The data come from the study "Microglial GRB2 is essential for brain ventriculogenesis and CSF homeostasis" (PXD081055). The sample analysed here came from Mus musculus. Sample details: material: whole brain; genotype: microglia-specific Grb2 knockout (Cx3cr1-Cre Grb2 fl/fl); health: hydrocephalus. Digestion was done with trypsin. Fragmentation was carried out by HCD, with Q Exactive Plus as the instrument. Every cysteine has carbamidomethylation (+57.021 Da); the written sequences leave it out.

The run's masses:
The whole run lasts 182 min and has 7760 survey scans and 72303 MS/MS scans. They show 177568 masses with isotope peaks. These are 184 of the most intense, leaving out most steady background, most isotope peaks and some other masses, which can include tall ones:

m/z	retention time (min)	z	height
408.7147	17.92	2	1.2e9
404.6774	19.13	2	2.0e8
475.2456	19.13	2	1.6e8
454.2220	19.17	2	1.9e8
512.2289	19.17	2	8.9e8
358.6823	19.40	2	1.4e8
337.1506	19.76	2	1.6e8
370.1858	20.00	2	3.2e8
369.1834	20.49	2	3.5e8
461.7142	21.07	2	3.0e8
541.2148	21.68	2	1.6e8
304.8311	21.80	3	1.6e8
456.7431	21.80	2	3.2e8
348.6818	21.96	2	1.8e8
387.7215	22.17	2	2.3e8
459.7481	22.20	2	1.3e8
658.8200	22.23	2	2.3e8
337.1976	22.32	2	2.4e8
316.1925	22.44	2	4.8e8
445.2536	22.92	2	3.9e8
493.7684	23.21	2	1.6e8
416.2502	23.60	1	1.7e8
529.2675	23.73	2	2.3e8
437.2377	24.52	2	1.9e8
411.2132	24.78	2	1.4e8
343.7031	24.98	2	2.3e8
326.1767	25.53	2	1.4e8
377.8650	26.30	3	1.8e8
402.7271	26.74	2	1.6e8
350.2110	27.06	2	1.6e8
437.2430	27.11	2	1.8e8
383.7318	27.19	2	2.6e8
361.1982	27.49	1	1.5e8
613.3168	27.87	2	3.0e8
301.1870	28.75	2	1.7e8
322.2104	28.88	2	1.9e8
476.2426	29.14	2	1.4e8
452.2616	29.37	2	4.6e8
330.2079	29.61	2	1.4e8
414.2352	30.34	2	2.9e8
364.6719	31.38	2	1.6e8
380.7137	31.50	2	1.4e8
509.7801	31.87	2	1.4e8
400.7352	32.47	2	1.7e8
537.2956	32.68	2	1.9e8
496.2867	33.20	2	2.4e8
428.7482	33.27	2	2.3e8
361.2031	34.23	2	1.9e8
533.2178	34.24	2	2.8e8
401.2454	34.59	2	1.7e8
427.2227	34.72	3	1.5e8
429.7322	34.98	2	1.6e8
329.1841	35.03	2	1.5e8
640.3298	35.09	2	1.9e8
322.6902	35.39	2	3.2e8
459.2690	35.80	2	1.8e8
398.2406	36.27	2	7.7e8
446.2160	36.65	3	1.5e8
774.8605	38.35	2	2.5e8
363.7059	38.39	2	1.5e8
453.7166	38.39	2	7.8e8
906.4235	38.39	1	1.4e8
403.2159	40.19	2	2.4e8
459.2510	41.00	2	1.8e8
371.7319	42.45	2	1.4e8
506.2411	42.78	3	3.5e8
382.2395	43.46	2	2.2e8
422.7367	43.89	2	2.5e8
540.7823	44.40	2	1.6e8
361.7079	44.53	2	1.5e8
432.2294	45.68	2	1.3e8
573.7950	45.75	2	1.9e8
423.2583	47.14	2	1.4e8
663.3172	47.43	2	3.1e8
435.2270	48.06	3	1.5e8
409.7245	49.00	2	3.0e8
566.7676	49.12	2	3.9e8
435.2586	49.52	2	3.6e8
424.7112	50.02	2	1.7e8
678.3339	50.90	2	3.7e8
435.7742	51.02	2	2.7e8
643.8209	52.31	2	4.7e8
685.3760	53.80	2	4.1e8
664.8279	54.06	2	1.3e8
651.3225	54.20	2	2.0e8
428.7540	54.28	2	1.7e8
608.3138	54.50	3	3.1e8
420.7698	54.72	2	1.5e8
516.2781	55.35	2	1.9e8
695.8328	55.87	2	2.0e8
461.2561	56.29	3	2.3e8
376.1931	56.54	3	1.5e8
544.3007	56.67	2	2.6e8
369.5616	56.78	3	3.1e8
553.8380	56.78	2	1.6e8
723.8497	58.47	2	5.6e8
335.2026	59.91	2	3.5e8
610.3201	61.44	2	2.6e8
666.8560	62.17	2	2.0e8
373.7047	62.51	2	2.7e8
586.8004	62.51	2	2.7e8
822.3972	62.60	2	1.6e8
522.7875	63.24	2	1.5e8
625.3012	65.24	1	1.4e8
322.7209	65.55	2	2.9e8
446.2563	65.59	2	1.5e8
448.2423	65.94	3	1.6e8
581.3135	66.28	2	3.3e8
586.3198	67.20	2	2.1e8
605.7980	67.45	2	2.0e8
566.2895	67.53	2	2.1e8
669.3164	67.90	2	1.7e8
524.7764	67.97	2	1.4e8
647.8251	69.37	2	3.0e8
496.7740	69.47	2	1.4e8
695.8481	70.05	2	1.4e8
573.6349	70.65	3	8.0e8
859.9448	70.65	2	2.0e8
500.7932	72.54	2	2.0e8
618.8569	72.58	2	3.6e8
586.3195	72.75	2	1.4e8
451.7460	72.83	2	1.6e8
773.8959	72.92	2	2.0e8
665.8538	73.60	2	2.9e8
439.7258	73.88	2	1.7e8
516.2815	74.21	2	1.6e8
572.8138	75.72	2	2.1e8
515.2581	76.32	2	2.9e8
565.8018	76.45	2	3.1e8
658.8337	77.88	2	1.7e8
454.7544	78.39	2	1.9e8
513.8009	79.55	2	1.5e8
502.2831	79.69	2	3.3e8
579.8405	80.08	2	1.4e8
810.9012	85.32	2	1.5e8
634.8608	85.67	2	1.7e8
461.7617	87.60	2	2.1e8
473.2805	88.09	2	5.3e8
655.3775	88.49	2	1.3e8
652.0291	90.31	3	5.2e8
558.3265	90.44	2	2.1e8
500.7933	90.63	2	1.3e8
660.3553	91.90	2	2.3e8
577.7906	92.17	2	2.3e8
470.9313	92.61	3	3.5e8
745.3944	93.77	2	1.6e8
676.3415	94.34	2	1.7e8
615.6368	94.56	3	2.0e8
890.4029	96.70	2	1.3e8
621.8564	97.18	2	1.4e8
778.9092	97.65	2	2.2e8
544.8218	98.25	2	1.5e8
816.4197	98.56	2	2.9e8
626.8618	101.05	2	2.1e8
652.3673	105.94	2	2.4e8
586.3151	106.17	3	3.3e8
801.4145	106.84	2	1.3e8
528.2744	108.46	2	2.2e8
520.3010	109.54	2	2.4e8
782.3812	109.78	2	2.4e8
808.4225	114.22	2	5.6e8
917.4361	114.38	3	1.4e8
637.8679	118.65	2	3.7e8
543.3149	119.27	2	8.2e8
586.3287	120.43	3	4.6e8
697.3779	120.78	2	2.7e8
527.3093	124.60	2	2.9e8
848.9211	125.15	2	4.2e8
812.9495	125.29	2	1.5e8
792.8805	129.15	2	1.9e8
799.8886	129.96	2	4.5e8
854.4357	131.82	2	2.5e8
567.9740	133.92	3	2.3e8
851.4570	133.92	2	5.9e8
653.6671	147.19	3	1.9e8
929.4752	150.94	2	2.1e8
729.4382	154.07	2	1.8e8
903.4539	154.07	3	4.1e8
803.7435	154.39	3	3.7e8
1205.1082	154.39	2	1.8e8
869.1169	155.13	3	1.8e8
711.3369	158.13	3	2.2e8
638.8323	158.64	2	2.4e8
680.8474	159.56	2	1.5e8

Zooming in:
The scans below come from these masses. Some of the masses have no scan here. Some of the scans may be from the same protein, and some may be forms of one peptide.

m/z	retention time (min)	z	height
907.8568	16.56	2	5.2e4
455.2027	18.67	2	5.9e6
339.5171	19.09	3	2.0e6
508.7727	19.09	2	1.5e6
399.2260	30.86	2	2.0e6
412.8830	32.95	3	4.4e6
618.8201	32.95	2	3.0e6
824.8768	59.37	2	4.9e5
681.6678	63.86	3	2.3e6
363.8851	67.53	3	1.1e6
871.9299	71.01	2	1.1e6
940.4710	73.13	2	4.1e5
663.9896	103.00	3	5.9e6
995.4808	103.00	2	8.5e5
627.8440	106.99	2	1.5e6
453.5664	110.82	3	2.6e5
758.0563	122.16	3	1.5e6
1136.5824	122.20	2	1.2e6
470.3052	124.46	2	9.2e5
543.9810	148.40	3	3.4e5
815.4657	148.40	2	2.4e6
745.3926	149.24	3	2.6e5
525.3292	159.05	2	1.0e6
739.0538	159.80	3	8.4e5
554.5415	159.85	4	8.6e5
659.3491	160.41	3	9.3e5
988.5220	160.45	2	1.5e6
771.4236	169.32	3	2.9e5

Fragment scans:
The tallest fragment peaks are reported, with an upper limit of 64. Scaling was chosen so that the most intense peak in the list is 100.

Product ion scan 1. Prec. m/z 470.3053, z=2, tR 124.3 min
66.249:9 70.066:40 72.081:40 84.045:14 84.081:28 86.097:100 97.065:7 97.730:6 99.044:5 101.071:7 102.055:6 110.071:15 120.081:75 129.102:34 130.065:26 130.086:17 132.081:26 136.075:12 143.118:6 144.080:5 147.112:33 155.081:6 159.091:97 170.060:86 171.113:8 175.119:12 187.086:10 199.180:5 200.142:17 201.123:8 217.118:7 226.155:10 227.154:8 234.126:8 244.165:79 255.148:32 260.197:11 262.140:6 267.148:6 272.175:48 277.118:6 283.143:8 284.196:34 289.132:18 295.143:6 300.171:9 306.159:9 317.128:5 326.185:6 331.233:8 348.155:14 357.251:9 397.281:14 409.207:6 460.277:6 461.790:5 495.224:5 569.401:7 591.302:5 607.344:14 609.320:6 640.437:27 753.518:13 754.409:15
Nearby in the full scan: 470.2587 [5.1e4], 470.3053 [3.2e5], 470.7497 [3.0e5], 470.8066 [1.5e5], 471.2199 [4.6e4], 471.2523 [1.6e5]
Assignments: 147.11 (y1 +K); 244.17 (y2 +P); 357.25 (y3 +L); 569.40 (y5 +VL); 640.44 (y6 +A); 753.52 (y7 +L); 300.17 (b2 +WL); 129.10 (y1-H2O); 130.09 (y1-NH3); 226.16 (y2-H2O); 227.15 (y4-NH3²⁺); 272.18 (a2); 461.79 (precursor-NH3²⁺); 143.12 (int AV-CO); 171.11 (int AV); 284.20 (int LAV); 397.28 (int LAVL); 70.07 (imm(P)); 72.08 (imm(V)); 84.08 (imm(K-NH3)); 86.10 (imm(L/I)); 159.09 (imm(W))
ID: WLAVLLPK
Conf.: 0.99
Protein: Beta-galactosidase (Glb1, P23780)
Probably co-isolated: WFFEALK, charge 2, m/z 470.75; its peaks: 260.20 (y2); 331.23 (y3); 460.28 (y4); 607.34 (y5); 754.41 (y6)

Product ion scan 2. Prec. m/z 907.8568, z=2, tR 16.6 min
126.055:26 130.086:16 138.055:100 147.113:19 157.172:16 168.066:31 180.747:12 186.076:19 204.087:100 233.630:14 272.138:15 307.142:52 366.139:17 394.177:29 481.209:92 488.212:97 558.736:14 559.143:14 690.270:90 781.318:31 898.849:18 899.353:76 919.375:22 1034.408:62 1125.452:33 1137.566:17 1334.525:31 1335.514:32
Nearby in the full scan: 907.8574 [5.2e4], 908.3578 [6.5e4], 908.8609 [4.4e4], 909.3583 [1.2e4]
Assignments: 147.11 (y1 +K); 307.14 (y2 +C); 394.18 (y3 +S); 481.21 (y4 +S); 781.32 (y7 +AND); 1125.45 (y10 +TQD); 272.14 (b2 +RD); 488.21 (b4 +TD); 690.27 (b6 +SD); 919.38 (b8 +TQ); 1034.41 (b9 +D); 1334.53 (b12 +AND); 130.09 (y1-NH3); 898.85 (precursor-H2O²⁺); 899.35 (precursor-NH3²⁺)
ID: RDTDSDTQDANDSSCK
Conf.: 0.99
Protein: Disks large-associated protein 4 (Dlgap4, B1AZP2)

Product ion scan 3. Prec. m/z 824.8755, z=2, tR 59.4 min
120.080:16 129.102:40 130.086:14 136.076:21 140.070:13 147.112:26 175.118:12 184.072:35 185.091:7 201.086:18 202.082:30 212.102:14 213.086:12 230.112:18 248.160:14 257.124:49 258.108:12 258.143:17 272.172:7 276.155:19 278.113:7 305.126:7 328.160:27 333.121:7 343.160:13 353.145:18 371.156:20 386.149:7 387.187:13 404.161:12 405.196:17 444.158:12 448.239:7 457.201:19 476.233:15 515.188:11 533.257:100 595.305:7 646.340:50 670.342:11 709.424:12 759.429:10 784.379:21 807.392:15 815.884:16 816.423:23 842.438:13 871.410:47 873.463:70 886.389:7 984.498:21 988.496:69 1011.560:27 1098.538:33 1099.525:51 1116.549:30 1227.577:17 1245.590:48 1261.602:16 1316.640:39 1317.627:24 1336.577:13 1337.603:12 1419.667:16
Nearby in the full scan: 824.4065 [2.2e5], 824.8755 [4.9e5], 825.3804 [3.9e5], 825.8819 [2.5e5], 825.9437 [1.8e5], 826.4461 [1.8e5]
Assignments: 147.11 (y1 +K); 276.16 (y2 +E); 405.20 (y3 +E); 476.23 (y4 +A); 533.26 (y5 +G); 646.34 (y6 +I); 759.43 (y7 +L); 873.46 (y9 +GG); 988.50 (y10 +D); 1116.55 (y11 +Q); 1245.59 (y12 +E); 1316.64 (y13 +A); 202.08 (b3 +GSG); 333.12 (b4 +M); 404.16 (b5 +A); 129.10 (y1-H2O); 130.09 (y1-NH3); 258.14 (y2-H2O); 387.19 (y3-H2O); 1098.54 (y11-H2O); 1099.53 (y11-NH3); 1227.58 (y12-H2O); 184.07 (b3-H2O); 386.15 (b5-H2O); 515.19 (b6-H2O); 305.13 (a4); 815.88 (precursor-H2O²⁺); 201.09 (int AE); 258.11 (int EQ); 343.16 (int DGGL)
ID: GSGMAEQDGGLIGAEEK
Conf.: 0.99
Protein: Amyloid beta precursor like protein 2 (Aplp2, Q06335)
Probably co-isolated: QTSAYNISNSSTFTK, charge 2, m/z 824.89; its peaks: 230.11 (b2); 248.16 (y2); 670.34 (y6); 784.38 (y7); 871.41 (y8); 984.50 (y9); 1261.60 (y11); 1419.67 (y13)

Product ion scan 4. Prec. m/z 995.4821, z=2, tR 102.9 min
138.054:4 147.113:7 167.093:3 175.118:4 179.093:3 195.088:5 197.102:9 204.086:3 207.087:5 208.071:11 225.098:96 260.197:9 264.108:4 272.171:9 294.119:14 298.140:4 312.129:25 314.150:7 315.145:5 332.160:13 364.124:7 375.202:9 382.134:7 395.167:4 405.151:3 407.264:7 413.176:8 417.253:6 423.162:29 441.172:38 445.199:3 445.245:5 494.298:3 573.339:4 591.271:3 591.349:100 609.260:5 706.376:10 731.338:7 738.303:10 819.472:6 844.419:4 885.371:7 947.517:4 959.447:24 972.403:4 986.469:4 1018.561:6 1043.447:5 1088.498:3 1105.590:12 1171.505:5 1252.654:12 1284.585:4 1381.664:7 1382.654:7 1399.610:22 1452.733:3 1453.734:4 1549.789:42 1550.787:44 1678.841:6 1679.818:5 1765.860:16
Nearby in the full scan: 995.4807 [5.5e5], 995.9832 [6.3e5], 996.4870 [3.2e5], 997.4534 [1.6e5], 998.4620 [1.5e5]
Assignments: 147.11 (y1 +K); 260.20 (y2 +I); 407.26 (y3 +F); 494.30 (y4 +S); 591.35 (y5 +P); 706.38 (y6 +D); 947.52 (y8 +QL); 1018.56 (y9 +A); 1105.59 (y10 +S); 1252.65 (y11 +F); 1452.73 (y13 +AE); 1549.79 (y14 +P); 1678.84 (y15 +E); 1765.86 (y16 +S); 225.10 (b2 +SH); 312.13 (b3 +S); 441.17 (b4 +E); 609.26 (b6 +PA); 738.30 (b7 +E); 885.37 (b8 +F); 972.40 (b9 +S); 1043.45 (b10 +A); 1171.51 (b11 +Q); 1284.59 (b12 +L); 1399.61 (b13 +D); 573.34 (y5-H2O); 207.09 (b2-H2O); 294.12 (b3-H2O); 423.16 (b4-H2O); 197.10 (a2); 413.18 (a4); 986.47 (precursor-H2O²⁺); 298.14 (int EPA); 314.15 (int PSF-H2O); 332.16 (int PSF); 445.25 (int PSFI); 1453.73 (y13+i); 1550.79 (y14+i)
ID: SHSEPAEFSAQLDPSFIK
Conf.: 0.99
Protein: 3-mercaptopyruvate sulfurtransferase (Mpst, Q99J99)

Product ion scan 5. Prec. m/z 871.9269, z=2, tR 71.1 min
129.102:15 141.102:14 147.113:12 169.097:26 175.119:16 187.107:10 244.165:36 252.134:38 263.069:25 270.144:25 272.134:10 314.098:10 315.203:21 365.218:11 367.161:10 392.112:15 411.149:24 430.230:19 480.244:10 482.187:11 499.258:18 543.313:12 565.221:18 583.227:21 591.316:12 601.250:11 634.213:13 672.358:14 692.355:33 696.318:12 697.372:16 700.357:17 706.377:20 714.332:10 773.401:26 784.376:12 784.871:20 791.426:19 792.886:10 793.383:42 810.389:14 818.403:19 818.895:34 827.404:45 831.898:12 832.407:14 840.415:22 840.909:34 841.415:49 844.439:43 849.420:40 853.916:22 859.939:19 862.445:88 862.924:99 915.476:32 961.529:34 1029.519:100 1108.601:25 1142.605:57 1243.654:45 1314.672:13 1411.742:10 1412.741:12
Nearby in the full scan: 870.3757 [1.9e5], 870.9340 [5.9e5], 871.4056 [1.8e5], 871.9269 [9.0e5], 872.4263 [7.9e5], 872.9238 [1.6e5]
Assignments: 147.11 (y1 +K); 244.17 (y2 +P); 315.20 (y3 +A); 430.23 (y4 +D); 543.31 (y5 +I); 672.36 (y6 +E); 773.40 (y7 +T); 844.44 (y8 +A); 915.48 (y9 +A); 1029.52 (y10 +N); 1142.61 (y11 +I); 1243.65 (y12 +T); 1411.74 (y14 +PA); 706.38 (y14²⁺); 601.25 (b6); 714.33 (b7 +I); 129.10 (y1-H2O); 827.40 (y8-NH3); 697.37 (y14-H2O²⁺); 314.10 (b3-H2O); 411.15 (b4-H2O); 482.19 (b5-H2O); 696.32 (b7-H2O); 862.92 (precursor-H2O²⁺); 141.10 (int PA-CO); 169.10 (int PA); 252.13 (int PAT-H2O); 270.14 (int PAT); 1412.74 (y14+i)
ID: ESDPATINAATEIDAPK
Conf.: 0.99
Protein: Tenascin (Tnc, Q80YX1)

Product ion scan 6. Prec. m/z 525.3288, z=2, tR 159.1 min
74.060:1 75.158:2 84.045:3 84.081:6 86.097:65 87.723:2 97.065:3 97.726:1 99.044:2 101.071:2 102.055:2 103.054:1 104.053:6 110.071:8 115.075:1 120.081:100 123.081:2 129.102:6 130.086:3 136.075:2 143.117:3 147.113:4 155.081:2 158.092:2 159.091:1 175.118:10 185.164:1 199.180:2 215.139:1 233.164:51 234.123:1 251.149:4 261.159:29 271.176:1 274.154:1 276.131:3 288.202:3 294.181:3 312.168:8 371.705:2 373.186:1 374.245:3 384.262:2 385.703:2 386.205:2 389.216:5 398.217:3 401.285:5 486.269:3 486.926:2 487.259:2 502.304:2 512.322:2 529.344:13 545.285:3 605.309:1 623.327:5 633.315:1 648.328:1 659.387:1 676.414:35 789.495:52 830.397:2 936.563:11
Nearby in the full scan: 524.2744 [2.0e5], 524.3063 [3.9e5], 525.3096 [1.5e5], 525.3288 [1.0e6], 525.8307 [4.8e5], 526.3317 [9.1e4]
Assignments: 175.12 (y1 +R); 288.20 (y2 +L); 401.29 (y3 +L); 529.34 (y4 +Q); 676.41 (y5 +F); 789.50 (y6 +L); 936.56 (y7 +F); 261.16 (b2 +LF); 374.25 (b3 +L); 158.09 (y1-NH3); 271.18 (y2-NH3); 384.26 (y3-NH3); 512.32 (y4-NH3); 659.39 (y5-NH3); 233.16 (a2); 276.13 (int FQ); 389.22 (int LFQ); 502.30 (int LFQL); 84.05 (imm(Q-NH3)); 86.10 (imm(L/I)); 101.07 (imm(Q)); 120.08 (imm(F))
ID: LFLFQLLR
Conf.: 0.99
Protein: Cyclin-dependent kinase 14 (Cdk14, O35495) (or a close relative)

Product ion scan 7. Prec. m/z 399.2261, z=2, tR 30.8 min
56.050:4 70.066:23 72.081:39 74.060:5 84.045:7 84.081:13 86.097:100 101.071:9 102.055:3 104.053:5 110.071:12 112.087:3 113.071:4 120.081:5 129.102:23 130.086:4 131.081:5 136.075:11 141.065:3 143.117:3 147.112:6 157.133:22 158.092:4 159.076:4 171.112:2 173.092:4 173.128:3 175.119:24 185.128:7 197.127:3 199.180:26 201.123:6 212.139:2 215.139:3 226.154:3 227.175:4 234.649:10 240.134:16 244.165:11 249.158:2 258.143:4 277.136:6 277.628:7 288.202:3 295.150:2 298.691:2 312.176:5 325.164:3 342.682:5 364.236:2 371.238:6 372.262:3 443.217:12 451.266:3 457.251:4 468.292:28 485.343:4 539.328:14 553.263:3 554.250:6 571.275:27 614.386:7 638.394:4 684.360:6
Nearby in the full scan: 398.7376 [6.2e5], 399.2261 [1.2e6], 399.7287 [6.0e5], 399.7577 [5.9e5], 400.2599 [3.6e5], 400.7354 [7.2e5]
Assignments: 175.12 (y1 +R); 312.18 (y2 +H); 443.22 (y3 +M); 571.28 (y5 +AG); 684.36 (y6 +L); 342.68 (y6²⁺); 227.18 (b2 +LL); 158.09 (y1-NH3); 295.15 (y2-NH3); 554.25 (y5-NH3); 277.63 (y5-NH3²⁺); 199.18 (a2); 157.13 (int LA-CO); 185.13 (int LA); 86.10 (imm(L/I)); 104.05 (imm(M)); 110.07 (imm(H)); 112.09 (imm(R-NH3))
ID: LLAGMHR
Conf.: 0.95
Protein: GATOR2 complex protein MIOS (Mios, Q8VE19)

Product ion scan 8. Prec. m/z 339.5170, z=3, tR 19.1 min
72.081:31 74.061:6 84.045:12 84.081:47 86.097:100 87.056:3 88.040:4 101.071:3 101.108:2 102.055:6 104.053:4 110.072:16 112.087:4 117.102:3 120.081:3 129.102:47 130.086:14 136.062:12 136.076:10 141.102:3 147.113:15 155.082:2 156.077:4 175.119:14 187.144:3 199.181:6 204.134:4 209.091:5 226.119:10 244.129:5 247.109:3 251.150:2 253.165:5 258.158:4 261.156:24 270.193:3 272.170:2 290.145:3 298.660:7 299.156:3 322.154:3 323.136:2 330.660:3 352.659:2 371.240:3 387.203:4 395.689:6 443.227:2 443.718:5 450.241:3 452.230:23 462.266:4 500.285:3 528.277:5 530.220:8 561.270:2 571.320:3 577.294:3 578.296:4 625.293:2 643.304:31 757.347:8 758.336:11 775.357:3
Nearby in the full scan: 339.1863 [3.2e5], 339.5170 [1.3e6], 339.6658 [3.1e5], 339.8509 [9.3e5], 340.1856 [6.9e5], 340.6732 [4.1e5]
Assignments: 147.11 (y1 +K); 74.06 (y1²⁺); 261.16 (y2 +N); 395.69 (y6²⁺); 452.23 (y7²⁺ +L); 129.10 (y1-H2O); 130.09 (y1-NH3); 244.13 (y2-NH3); 443.23 (y7-H2O²⁺); 443.72 (y7-NH3²⁺); 199.18 (a2); 528.28 (int LREE); 530.22 (int REED); 84.05 (imm(E-H2O)); 84.08 (imm(K-NH3)); 86.10 (imm(L/I)); 87.06 (imm(N)); 88.04 (imm(D)); 101.11 (imm(K)); 102.06 (imm(E)); 112.09 (imm(R-NH3))
ID: LLREEDNK
Conf.: 0.95
Protein: Stromal membrane-associated protein 1 (Smap1, Q91VZ6)

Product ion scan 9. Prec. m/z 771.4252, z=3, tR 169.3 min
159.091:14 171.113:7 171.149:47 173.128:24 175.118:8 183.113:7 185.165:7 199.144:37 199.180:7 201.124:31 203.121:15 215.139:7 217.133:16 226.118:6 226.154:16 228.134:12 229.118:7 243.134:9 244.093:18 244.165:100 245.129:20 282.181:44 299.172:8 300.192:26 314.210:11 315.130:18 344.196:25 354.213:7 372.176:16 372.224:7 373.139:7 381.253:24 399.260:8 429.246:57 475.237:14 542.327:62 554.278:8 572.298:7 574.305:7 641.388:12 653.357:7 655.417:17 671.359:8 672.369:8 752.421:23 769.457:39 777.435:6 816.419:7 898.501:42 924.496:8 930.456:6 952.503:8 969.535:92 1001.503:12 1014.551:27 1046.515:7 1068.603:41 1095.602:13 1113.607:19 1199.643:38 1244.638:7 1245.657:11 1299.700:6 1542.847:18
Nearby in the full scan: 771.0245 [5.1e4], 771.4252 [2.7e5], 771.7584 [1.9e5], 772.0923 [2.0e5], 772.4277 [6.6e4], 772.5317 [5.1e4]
Assignments: 244.17 (y2 +PK); 372.22 (y3 +Q); 429.25 (y4 +G); 542.33 (y5 +L); 655.42 (y6 +I); 769.46 (y7 +N); 898.50 (y8 +E); 969.54 (y9 +A); 1068.60 (y10 +V); 1199.64 (y11 +M); 1542.85 (y14 +PFV); 199.14 (b2 +VV); 300.19 (b3 +T); 399.26 (b4 +V); 641.39 (b6 +LE); 1014.55 (b9 +EPF); 1113.61 (b10 +V); 226.15 (y2-H2O); 354.21 (y3-H2O); 952.50 (y9-NH3); 282.18 (b3-H2O); 381.25 (b4-H2O); 752.42 (b7-H2O); 1095.60 (b10-H2O); 171.15 (a2); 171.11 (int VA); 173.13 (int VT-CO); 183.11 (int VT-H2O); 201.12 (int VT); 215.14 (int LE-CO); 217.13 (int PF-CO); 226.12 (int QP); 228.13 (int NI); 243.13 (int LE); 244.09 (int EN); 245.13 (int PF); 299.17 (int LGQ); 315.13 (int AEN); 344.20 (int PFV); 372.18 (int LEE); 475.24 (int PFVM); 574.31 (int PFVMV)
ID: VVTVLEEPFVMVAENILGQPK
Conf.: 0.99
Protein: Glutamate receptor ionotropic, delta-1 (Grid1, Q61627)

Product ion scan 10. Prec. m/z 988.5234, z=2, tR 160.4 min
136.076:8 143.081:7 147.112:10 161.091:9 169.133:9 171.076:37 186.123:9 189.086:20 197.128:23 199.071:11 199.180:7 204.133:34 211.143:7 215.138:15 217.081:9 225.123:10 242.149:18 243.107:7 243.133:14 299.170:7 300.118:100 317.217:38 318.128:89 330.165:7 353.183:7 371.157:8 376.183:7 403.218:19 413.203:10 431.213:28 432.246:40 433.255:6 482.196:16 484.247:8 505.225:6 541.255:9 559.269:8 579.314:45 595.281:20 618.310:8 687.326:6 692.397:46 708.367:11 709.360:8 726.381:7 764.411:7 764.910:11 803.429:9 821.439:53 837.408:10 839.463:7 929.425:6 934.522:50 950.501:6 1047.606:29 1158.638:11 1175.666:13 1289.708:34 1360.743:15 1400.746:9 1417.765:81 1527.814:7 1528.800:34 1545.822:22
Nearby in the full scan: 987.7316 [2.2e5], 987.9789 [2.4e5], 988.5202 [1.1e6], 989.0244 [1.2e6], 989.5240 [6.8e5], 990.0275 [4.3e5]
Assignments: 147.11 (y1 +K); 204.13 (y2 +G); 317.22 (y3 +L); 432.25 (y4 +D); 579.31 (y5 +F); 692.40 (y6 +L); 821.44 (y7 +E); 934.52 (y8 +L); 1047.61 (y9 +L); 1175.67 (y10 +Q); 1289.71 (y11 +N); 1360.74 (y12 +A); 1417.77 (y13 +G); 1545.82 (y14 +Q); 189.09 (b2 +TS); 318.13 (b3 +E); 431.21 (b4 +I); 559.27 (b5 +Q); 687.33 (b7 +GA); 929.43 (b9 +NQ); 186.12 (y2-H2O); 803.43 (y7-H2O); 1158.64 (y10-NH3); 1400.75 (y13-NH3); 1527.81 (y14-H2O); 1528.80 (y14-NH3); 764.41 (y14-H2O²⁺); 171.08 (b2-H2O); 300.12 (b3-H2O); 413.20 (b4-H2O); 541.26 (b5-H2O); 161.09 (a2); 403.22 (a4); 199.07 (int SE-H2O); 215.14 (int EI-CO); 217.08 (int SE); 225.12 (int EI-H2O); 242.15 (int IQ); 243.11 (int NQ); 243.13 (int EI); 299.17 (int IQG); 330.17 (int SEI); 376.18 (int LFD); 505.23 (int ELFD); 764.91 (y14-H2O²⁺+i)
ID: TSEIQGANQLLELFDLGK
Conf.: 0.99
Protein: Magnesium-dependent phosphatase 1 (Mdp1, Q9D967)

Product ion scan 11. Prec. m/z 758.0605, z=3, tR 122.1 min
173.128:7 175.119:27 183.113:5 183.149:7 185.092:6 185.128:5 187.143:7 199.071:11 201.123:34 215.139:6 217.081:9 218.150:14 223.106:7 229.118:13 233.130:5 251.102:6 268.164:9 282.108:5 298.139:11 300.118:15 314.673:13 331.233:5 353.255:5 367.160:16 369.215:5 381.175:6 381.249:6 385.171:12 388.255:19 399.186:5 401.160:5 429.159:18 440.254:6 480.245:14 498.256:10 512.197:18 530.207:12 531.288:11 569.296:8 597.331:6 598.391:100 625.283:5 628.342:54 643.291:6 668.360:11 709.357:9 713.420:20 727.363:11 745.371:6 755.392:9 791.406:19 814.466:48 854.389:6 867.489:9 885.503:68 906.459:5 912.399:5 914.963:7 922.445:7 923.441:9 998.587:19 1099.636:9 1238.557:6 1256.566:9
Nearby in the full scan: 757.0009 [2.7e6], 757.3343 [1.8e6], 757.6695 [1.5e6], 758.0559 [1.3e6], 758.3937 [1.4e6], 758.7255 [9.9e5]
Assignments: 218.15 (y2 +AK); 331.23 (y3 +L); 388.26 (y4 +G); 598.39 (y6 +PL); 713.42 (y7 +D); 814.47 (y8 +T); 885.50 (y9 +A); 998.59 (y10 +L); 1099.64 (y11 +T); 217.08 (b2 +ES); 745.37 (b8); 201.12 (y2-NH3); 867.49 (y9-H2O); 755.39 (y15-H2O²⁺); 199.07 (b2-H2O); 298.14 (b3-H2O); 385.17 (b4-H2O); 498.26 (b5-H2O); 569.30 (b6-H2O); 727.36 (b8-H2O); 1256.57 (b13-H2O); 185.09 (int PS); 185.13 (int LA); 187.14 (int TL-CO); 215.14 (int TL); 268.16 (int PLG); 282.11 (int PSD-H2O); 300.12 (int PSD); 381.25 (int PLGL); 429.16 (int PSDE); 530.21 (int PSDET); 643.29 (int PSDETL)
ID: ESVSLAGTPSDETLATDPLGLAK
Conf.: 0.99
Protein: Liprin-alpha-3 (Ppfia3, P60469)

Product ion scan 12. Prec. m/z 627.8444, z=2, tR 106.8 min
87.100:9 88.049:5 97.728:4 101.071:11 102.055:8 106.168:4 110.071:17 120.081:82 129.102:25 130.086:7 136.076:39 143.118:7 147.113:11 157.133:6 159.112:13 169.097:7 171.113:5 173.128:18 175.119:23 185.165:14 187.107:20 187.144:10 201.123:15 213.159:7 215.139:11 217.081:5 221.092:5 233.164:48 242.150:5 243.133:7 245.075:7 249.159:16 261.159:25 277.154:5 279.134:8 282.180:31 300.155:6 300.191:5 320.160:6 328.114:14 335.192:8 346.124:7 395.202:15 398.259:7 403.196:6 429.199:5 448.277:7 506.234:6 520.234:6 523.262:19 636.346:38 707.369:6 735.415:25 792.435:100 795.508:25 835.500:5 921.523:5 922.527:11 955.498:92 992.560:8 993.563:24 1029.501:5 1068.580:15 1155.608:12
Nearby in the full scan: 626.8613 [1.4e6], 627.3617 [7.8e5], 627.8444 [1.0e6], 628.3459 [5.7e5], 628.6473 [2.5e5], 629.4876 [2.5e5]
Assignments: 175.12 (y1 +R); 395.20 (y3 +GY); 523.26 (y4 +Q); 636.35 (y5 +I); 735.42 (y6 +V); 792.44 (y7 +G); 955.50 (y8 +Y); 1068.58 (y9 +I); 1155.61 (y10 +S); 187.11 (b2 +VS); 300.19 (b3 +I); 506.23 (y4-NH3); 169.10 (b2-H2O); 282.18 (b3-H2O); 159.11 (a2); 173.13 (int SI-CO); 185.17 (int VI-CO); 201.12 (int SI); 213.16 (int VI); 221.09 (int YG); 242.15 (int IQ); 249.16 (int IY-CO); 277.15 (int IY); 320.16 (int YGV); 101.07 (imm(Q)); 136.08 (imm(Y))
ID: VSIYGVIQGYR
Conf.: 0.99
Protein: Tenascin (Tnc, Q80YX1)

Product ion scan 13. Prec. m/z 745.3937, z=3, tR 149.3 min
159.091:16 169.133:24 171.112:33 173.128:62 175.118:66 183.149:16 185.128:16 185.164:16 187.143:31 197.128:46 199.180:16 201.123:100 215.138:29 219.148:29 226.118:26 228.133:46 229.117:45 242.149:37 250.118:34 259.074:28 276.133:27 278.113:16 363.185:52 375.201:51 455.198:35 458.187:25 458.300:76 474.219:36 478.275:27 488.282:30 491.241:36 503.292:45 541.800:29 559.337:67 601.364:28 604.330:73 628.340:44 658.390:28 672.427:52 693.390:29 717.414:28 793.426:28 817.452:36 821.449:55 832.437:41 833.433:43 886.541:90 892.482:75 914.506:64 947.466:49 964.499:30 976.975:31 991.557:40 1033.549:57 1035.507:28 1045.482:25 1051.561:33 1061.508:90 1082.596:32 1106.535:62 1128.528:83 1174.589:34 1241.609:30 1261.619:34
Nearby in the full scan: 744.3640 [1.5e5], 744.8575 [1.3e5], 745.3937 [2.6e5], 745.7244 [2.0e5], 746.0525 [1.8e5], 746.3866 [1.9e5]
Assignments: 363.19 (y3 +SEK); 491.24 (y4 +Q); 604.33 (y5 +L); 717.41 (y6 +I); 832.44 (y7 +D); 947.47 (y8 +D); 1061.51 (y9 +N); 1174.59 (y10 +L); 1261.62 (y11 +S); 375.20 (b3 +VFQ); 488.28 (b4 +L); 658.39 (b6 +AV); 474.22 (y4-NH3); 219.15 (a2); 458.19 (int LNDD); 833.43 (y7+i)
ID: VFQLAVSDLSLNDDILQSEK
Conf.: 0.99
Protein: Glutamate receptor ionotropic, delta-1 (Grid1, Q61627)

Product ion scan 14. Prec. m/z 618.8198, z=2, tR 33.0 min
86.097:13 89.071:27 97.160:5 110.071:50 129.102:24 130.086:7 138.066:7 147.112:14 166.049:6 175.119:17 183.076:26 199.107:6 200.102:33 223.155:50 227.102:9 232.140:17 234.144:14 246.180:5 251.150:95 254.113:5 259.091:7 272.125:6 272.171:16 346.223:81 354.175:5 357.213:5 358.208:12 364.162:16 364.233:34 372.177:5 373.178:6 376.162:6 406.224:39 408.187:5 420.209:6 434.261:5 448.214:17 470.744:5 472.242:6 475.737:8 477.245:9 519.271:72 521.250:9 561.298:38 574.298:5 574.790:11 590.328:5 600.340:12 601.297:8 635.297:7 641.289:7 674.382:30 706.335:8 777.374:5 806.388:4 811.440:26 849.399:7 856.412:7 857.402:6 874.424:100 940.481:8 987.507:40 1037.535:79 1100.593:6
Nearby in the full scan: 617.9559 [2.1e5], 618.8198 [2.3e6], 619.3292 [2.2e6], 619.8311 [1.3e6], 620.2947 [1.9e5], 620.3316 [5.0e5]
Assignments: 175.12 (y1 +R); 232.14 (y2 +G); 448.21 (y4 +SE); 561.30 (y5 +I); 674.38 (y6 +I); 811.44 (y7 +H); 406.22 (y7²⁺); 940.48 (y8 +E); 470.74 (y8²⁺); 1037.54 (y9 +P); 519.27 (y9²⁺); 200.10 (b2 +AQ); 574.30 (y10-H2O²⁺); 574.79 (y10-NH3²⁺); 183.08 (b2-NH3); 408.19 (b4-H2O); 199.11 (int PE-CO); 227.10 (int PE); 364.16 (int PEH); 477.25 (int PEHI); 590.33 (int PEHII); 86.10 (imm(L/I)); 110.07 (imm(H))
ID: AQPEHIISEGR
Conf.: 0.99
Protein: 3-mercaptopyruvate sulfurtransferase (Mpst, Q99J99)
Probably co-isolated: HLIPAANTGESK, charge 2, m/z 619.33; its peaks: 147.11 (y1); 234.14 (y2); 251.15 (b2); 364.23 (b3); 420.21 (y4); 635.30 (y6); 706.34 (y7); 777.37 (y8); 874.42 (y9); 987.51 (y10); 1100.59 (y11)

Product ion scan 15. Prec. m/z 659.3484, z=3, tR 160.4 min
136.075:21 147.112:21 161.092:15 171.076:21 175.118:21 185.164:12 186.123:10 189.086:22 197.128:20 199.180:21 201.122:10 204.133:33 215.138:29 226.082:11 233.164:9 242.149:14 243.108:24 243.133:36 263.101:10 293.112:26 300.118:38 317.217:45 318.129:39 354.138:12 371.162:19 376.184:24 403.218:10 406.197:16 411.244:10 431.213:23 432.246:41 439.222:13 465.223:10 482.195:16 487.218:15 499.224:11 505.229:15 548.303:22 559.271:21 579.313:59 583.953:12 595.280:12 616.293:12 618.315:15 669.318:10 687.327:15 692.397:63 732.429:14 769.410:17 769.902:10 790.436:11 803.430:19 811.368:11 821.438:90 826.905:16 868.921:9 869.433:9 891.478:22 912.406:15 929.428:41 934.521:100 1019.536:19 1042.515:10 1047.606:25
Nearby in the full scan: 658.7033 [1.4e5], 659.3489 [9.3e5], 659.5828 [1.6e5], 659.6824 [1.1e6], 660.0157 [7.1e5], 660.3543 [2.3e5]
The same neutral mass as scan 10, in a different charge state and at about the same time. Recurring here: that scan's y2, y3, y4, y5, y6, y7, y8 and y9.
Assignments: 147.11 (y1 +K); 204.13 (y2 +G); 317.22 (y3 +L); 432.25 (y4 +D); 579.31 (y5 +F); 692.40 (y6 +L); 821.44 (y7 +E); 934.52 (y8 +L); 1047.61 (y9 +L); 189.09 (b2 +TS); 318.13 (b3 +E); 431.21 (b4 +I); 559.27 (b5 +Q); 616.29 (b6 +G); 687.33 (b7 +A); 929.43 (b9 +NQ); 1042.52 (b10 +L); 186.12 (y2-H2O); 803.43 (y7-H2O); 171.08 (b2-H2O); 300.12 (b3-H2O); 669.32 (b7-H2O); 912.41 (b9-NH3); 161.09 (a2); 403.22 (a4); 215.14 (int EI-CO); 242.15 (int IQ); 243.11 (int NQ); 243.13 (int EI); 263.10 (int FD); 376.18 (int LFD); 505.23 (int ELFD)
ID: TSEIQGANQLLELFDLGK
Conf.: 0.99
Protein: Magnesium-dependent phosphatase 1 (Mdp1, Q9D967)

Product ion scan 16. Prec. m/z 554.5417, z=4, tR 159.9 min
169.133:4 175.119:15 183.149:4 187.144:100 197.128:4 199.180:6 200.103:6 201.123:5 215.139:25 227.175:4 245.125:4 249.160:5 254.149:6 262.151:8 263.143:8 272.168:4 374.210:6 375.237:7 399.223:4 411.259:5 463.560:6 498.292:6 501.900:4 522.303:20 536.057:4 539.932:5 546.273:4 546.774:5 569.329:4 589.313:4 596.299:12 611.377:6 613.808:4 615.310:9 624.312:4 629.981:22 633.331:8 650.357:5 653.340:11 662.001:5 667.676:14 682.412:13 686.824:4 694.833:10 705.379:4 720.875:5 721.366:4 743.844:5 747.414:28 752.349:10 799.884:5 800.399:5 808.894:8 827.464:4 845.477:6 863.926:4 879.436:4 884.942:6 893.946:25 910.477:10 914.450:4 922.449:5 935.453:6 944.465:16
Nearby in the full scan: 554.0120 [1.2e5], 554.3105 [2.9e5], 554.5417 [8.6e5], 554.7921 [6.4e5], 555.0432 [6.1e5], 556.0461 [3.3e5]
Assignments: 175.12 (y1 +R); 262.15 (y2 +S); 375.24 (y3 +I); 522.30 (y4 +F); 650.36 (y5 +Q); 747.41 (y6 +P); 374.21 (y6²⁺); 910.48 (y7 +Y); 752.35 (y12²⁺); 808.89 (y13²⁺ +L); 893.95 (y15²⁺ +GL); 944.47 (y16²⁺ +T); 215.14 (b2 +TL); 245.13 (y2-NH3); 633.33 (y5-NH3); 546.77 (y9-NH3²⁺); 799.88 (y13-H2O²⁺); 884.94 (y15-H2O²⁺); 197.13 (b2-H2O); 411.26 (b4-H2O); 187.14 (a2); 199.18 (int LL-CO); 200.10 (int QA); 201.12 (int IS); 227.18 (int LL)
ID: TLLTGLLDLQAQYPQFISR plus a calcium ion in place of two protons (+37.947 Da), site not determined
Conf.: 0.90
Protein: 4-aminobutyrate aminotransferase, mitochondrial (Abat, P61922)

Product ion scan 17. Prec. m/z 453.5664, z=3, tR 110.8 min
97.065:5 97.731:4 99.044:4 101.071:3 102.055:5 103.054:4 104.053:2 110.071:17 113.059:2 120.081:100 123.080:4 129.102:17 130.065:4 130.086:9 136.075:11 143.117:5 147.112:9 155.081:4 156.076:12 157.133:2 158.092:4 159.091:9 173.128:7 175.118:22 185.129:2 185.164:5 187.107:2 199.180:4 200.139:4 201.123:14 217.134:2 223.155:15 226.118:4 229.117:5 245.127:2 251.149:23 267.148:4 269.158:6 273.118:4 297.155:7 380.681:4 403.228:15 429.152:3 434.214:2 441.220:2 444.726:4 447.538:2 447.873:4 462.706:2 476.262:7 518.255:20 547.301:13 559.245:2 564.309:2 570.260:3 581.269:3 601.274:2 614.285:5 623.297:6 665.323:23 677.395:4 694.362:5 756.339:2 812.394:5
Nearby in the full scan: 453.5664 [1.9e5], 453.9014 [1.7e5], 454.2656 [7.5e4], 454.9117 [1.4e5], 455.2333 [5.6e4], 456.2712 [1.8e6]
Assignments: 175.12 (y1 +R); 403.23 (y3 +ID); 518.26 (y4 +D); 665.32 (y5 +F); 812.39 (y6 +F); 251.15 (b2 +HI); 476.26 (b5 +PGA); 547.30 (b6 +A); 694.36 (b7 +F); 158.09 (y1-NH3); 273.12 (y2-NH3); 223.16 (a2); 155.08 (int PG); 201.12 (int DI-CO); 226.12 (int PGA); 229.12 (int DI); 297.16 (int PGAA); 110.07 (imm(H)); 120.08 (imm(F))
ID: HIPGAAFFDIDR
Conf.: 0.99
Protein: 3-mercaptopyruvate sulfurtransferase (Mpst, Q99J99)

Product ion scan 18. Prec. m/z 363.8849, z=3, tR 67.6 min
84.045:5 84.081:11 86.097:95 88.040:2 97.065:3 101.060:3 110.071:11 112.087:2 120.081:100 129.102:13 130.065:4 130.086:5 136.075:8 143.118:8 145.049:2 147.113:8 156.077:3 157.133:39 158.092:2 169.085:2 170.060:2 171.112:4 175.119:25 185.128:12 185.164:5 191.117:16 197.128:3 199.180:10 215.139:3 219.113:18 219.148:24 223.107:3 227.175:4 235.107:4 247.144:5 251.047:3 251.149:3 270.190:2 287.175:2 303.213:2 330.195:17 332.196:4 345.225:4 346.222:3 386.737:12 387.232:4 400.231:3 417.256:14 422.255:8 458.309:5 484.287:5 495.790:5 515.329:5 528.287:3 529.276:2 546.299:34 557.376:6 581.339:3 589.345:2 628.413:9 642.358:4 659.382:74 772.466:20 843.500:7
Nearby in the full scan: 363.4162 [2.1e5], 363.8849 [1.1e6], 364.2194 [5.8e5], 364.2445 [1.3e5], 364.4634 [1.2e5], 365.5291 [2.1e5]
Assignments: 175.12 (y1 +R); 303.21 (y2 +K); 417.26 (y3 +N); 546.30 (y4 +E); 659.38 (y5 +L); 330.20 (y5²⁺); 772.47 (y6 +I); 386.74 (y6²⁺); 843.50 (y7 +A); 422.26 (y7²⁺); 495.79 (y8²⁺ +F); 247.14 (b2 +VF); 158.09 (y1-NH3); 400.23 (y3-NH3); 528.29 (y4-H2O); 529.28 (y4-NH3); 642.36 (y5-NH3); 219.15 (a2); 157.13 (int AI-CO); 185.13 (int AI); 191.12 (int FA-CO); 199.18 (int IL-CO); 219.11 (int FA); 227.18 (int IL); 332.20 (int FAI); 84.05 (imm(E-H2O)); 84.08 (imm(K-NH3)); 86.10 (imm(L/I)); 112.09 (imm(R-NH3)); 120.08 (imm(F))
ID: VFAILENKR
Conf.: 0.99
Protein: Tenascin (Tnc, Q80YX1)

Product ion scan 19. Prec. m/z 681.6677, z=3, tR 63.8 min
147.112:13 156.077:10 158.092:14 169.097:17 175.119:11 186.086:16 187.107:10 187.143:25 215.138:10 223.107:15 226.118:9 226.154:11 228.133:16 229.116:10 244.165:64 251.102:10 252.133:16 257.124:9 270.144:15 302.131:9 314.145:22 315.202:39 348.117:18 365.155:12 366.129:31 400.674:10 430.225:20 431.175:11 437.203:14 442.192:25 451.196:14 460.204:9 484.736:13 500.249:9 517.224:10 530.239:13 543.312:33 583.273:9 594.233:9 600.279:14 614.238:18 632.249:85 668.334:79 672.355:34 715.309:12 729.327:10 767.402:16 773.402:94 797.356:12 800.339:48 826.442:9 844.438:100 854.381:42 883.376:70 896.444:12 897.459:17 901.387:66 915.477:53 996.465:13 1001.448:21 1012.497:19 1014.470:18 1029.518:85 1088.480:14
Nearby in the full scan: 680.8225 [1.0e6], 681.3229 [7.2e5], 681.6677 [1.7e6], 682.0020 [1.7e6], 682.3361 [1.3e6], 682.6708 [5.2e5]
Compared with scan 5, the neutral mass is about 300.14 Da heavier. Recurring here: scan 5's y3, y4, y5, y6, y7, y8, y9 and y10. Moved by the same mass: that scan's b6 to 901.39 (b9 here), b7 to 1014.47 (b10 here).
Assignments: 147.11 (y1 +K); 244.17 (y2 +P); 315.20 (y3 +A); 430.23 (y4 +D); 543.31 (y5 +I); 672.36 (y6 +E); 773.40 (y7 +T); 844.44 (y8 +A); 915.48 (y9 +A); 1029.52 (y10 +N); 517.22 (b5); 632.25 (b6 +D); 365.16 (b7²⁺ +P); 800.34 (b8 +A); 400.67 (b8²⁺); 901.39 (b9 +T); 451.20 (b9²⁺); 1014.47 (b10 +I); 600.28 (b12²⁺ +NA); 226.15 (y2-H2O); 897.46 (y9-H2O); 1012.50 (y10-NH3); 614.24 (b6-H2O); 883.38 (b9-H2O); 442.19 (b9-H2O²⁺); 996.47 (b10-H2O); 158.09 (int NA-CO); 169.10 (int PA); 186.09 (int NA); 187.14 (int TI-CO); 215.14 (int TI); 228.13 (int IN); 229.12 (int ID); 252.13 (int PAT-H2O); 257.12 (int NAA); 270.14 (int PAT); 302.13 (int ATE); 460.20 (int DKES)
ID: GDKESDPATINAATEIDAPK
Conf.: 0.99
Protein: Tenascin (Tnc, Q80YX1)

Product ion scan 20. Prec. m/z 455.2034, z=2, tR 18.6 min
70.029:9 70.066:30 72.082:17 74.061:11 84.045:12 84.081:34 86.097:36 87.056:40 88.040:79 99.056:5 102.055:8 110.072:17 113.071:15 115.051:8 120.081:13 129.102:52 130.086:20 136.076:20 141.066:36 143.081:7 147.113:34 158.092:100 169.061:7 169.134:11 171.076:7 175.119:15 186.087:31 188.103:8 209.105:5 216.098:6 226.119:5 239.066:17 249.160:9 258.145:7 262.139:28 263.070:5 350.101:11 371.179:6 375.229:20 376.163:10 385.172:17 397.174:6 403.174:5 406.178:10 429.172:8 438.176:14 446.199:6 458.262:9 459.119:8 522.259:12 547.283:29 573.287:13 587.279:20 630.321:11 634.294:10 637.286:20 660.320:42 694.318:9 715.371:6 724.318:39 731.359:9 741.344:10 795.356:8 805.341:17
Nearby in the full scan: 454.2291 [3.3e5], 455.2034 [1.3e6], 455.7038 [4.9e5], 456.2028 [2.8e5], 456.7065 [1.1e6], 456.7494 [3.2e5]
Assignments: 147.11 (y1 +K); 262.14 (y2 +D); 522.26 (y4 +M(+15.99)I); 637.29 (y5 +D); 724.32 (y6 +S); 795.36 (y7 +A); 186.09 (b2 +NA); 129.10 (y1-H2O); 130.09 (y1-NH3); 458.26 (y4-CH4SO); 573.29 (y5-CH4SO); 660.32 (y6-CH4SO); 731.36 (y7-CH4SO); 169.06 (b2-NH3); 87.06 (a1); 158.09 (a2); 446.20 (precursor-H2O²⁺); 350.10 (int SDM(+15.99)); 84.08 (imm(K-NH3)); 86.10 (imm(L/I)); 88.04 (imm(D))
ID: NASDM(+15.99)IDK
Conf.: 0.99
Protein: ATP synthase F(1) complex subunit gamma, mitochondrial (Atp5f1c, Q91VR2)

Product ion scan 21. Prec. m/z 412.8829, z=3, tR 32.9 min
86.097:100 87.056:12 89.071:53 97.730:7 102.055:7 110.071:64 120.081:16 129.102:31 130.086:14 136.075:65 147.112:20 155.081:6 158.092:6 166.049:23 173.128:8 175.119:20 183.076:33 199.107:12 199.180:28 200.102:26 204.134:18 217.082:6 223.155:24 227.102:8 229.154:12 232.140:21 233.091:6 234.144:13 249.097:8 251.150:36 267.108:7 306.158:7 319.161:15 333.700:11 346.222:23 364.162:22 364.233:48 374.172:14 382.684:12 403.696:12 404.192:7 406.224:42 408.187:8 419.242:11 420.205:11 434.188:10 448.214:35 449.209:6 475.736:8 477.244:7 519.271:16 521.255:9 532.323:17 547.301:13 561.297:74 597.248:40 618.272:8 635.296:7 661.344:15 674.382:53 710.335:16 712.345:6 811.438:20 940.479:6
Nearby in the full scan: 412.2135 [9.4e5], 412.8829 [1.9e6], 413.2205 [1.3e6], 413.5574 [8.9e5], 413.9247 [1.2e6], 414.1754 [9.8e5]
The same neutral mass as scan 14, in a different charge state and at about the same time. Shared peaks include that scan's y2, y4, y5, y6, y7, y7²⁺, y8 and y9²⁺.
Assignments: 175.12 (y1 +R); 232.14 (y2 +G); 448.21 (y4 +SE); 561.30 (y5 +I); 674.38 (y6 +I); 811.44 (y7 +H); 406.22 (y7²⁺); 940.48 (y8 +E); 519.27 (y9²⁺ +P); 200.10 (b2 +AQ); 158.09 (y1-NH3); 183.08 (b2-NH3); 408.19 (b4-H2O); 364.16 (int PEH); 477.24 (int PEHI); 86.10 (imm(L/I)); 102.06 (imm(E)); 110.07 (imm(H))
ID: AQPEHIISEGR
Conf.: 0.99
Protein: 3-mercaptopyruvate sulfurtransferase (Mpst, Q99J99)
Probably co-isolated: HLIPAANTGESK, charge 3, m/z 413.22; its peaks: 147.11 (y1); 234.14 (y2); 251.15 (b2); 364.23 (b3); 420.21 (y4); 521.26 (y5); 532.32 (b5); 635.30 (y6)

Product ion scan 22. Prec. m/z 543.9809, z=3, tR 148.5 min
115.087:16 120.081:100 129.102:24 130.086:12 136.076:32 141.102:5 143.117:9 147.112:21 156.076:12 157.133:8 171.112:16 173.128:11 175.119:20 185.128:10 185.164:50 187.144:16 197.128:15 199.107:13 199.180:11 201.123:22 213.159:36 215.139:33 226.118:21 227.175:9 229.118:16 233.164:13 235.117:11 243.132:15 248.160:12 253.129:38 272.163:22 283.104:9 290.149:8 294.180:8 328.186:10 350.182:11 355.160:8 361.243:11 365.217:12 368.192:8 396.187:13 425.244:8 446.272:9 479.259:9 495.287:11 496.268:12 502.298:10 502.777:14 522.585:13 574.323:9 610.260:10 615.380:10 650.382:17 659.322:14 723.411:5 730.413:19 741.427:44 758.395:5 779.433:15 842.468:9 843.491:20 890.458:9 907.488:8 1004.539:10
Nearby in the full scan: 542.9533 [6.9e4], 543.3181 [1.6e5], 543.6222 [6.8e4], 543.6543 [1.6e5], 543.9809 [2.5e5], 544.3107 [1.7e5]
Assignments: 147.11 (y1 +K); 248.16 (y2 +T); 361.24 (y3 +L); 650.38 (y6 +FAA); 779.43 (y7 +E); 907.49 (y8 +Q); 1004.54 (y9 +P); 502.78 (y9²⁺); 129.10 (y1-H2O); 130.09 (y1-NH3); 890.46 (y8-NH3); 425.24 (b4-NH3); 495.29 (b5-H2O); 496.27 (b5-NH3); 290.15 (int FAA); 355.16 (int PQE); 120.08 (imm(F))
ID: QLSIALPQEFAALTK
Conf.: 0.99
Protein: Liprin-alpha-3 (Ppfia3, P60469)

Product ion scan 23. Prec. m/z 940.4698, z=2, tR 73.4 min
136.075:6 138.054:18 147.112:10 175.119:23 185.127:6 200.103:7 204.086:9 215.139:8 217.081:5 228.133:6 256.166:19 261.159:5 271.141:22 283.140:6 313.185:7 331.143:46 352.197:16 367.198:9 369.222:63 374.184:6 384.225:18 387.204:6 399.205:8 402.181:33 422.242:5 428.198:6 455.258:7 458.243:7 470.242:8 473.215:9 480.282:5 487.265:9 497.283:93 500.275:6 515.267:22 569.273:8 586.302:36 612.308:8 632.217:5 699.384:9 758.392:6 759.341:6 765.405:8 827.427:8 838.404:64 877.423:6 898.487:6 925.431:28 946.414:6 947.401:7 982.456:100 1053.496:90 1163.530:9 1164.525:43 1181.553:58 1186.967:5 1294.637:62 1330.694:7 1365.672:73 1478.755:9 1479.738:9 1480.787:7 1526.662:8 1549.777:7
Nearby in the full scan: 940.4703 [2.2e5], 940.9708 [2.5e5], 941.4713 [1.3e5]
Assignments: 175.12 (y1 +R); 369.22 (y3 +PP); 497.28 (y5 +GA); 612.31 (y6 +D); 838.40 (y8 +PE); 925.43 (y9 +S); 982.46 (y10 +G); 1053.50 (y11 +A); 1181.55 (y12 +Q); 1294.64 (y13 +L); 1365.67 (y14 +A); 1478.76 (y15 +L); 331.14 (b3 +MAQ); 402.18 (b4 +A); 515.27 (b5 +L); 586.30 (b6 +A); 699.38 (b7 +L); 898.49 (b9 +QA); 352.20 (y3-NH3); 1163.53 (y12-H2O); 1164.53 (y12-NH3); 569.27 (b6-NH3); 374.18 (a4); 185.13 (int AL); 200.10 (int AQ); 256.17 (int ALA); 271.14 (int AQA); 313.19 (int QAL); 384.23 (int AQAL)
ID: MAQALALQAGSPEDGAPPR
Conf.: 0.99
Protein: Liprin-alpha-3 (Ppfia3, P60469)

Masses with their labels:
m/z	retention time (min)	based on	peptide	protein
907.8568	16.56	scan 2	RDTDSDTQDANDSSCK	Dlgap4
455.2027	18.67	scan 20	NASDM(+15.99)IDK	Atp5f1c
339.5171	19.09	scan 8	LLREEDNK	Smap1
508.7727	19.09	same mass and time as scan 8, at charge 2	LLREEDNK	Smap1
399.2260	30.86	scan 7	LLAGMHR	Mios
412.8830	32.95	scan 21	AQPEHIISEGR	Mpst
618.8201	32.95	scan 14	AQPEHIISEGR	Mpst
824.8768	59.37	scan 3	GSGMAEQDGGLIGAEEK	Aplp2
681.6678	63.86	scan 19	GDKESDPATINAATEIDAPK	Tnc
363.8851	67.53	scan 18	VFAILENKR	Tnc
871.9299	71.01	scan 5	ESDPATINAATEIDAPK	Tnc
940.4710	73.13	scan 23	MAQALALQAGSPEDGAPPR	Ppfia3
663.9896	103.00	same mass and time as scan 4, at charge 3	SHSEPAEFSAQLDPSFIK	Mpst
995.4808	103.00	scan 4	SHSEPAEFSAQLDPSFIK	Mpst
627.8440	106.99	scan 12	VSIYGVIQGYR	Tnc
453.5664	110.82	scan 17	HIPGAAFFDIDR	Mpst
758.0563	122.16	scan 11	ESVSLAGTPSDETLATDPLGLAK	Ppfia3
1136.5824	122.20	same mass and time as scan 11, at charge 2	ESVSLAGTPSDETLATDPLGLAK	Ppfia3
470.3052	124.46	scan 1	WLAVLLPK	Glb1
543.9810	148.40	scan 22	QLSIALPQEFAALTK	Ppfia3
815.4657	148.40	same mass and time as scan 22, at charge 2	QLSIALPQEFAALTK	Ppfia3
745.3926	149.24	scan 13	VFQLAVSDLSLNDDILQSEK	Grid1
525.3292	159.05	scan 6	LFLFQLLR	Cdk14 (or a close relative)
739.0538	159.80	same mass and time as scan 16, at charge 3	TLLTGLLDLQAQYPQFISR with a calcium ion in place of two protons (+37.947 Da) (unlocalised)	Abat
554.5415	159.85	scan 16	TLLTGLLDLQAQYPQFISR plus a calcium ion in place of two protons (+37.947 Da), site not determined	Abat
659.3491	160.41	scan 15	TSEIQGANQLLELFDLGK	Mdp1
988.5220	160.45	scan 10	TSEIQGANQLLELFDLGK	Mdp1
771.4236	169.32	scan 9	VVTVLEEPFVMVAENILGQPK	Grid1

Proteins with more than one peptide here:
- Scans 4, 14, 17 and 21: 3 peptides of 3-mercaptopyruvate sulfurtransferase (Mpst, Q99J99). These scans cover residues 53-64, 147-164 and 283-293 of its 297 residues.
- Scans 5, 12, 18 and 19: 4 peptides of Tenascin (Tnc, Q80YX1). These scans cover residues 692-700, 970-989 and 1324-1334 of its 2110 residues.
- Scans 9 and 13: 2 peptides of Glutamate receptor ionotropic, delta-1 (Grid1, Q61627). These scans cover residues 40-59 and 441-461 of its 1009 residues.
- Scans 11, 22 and 23: 3 peptides of Liprin-alpha-3 (Ppfia3, P60469). These scans cover residues 73-87, 727-745 and 785-807 of its 1194 residues.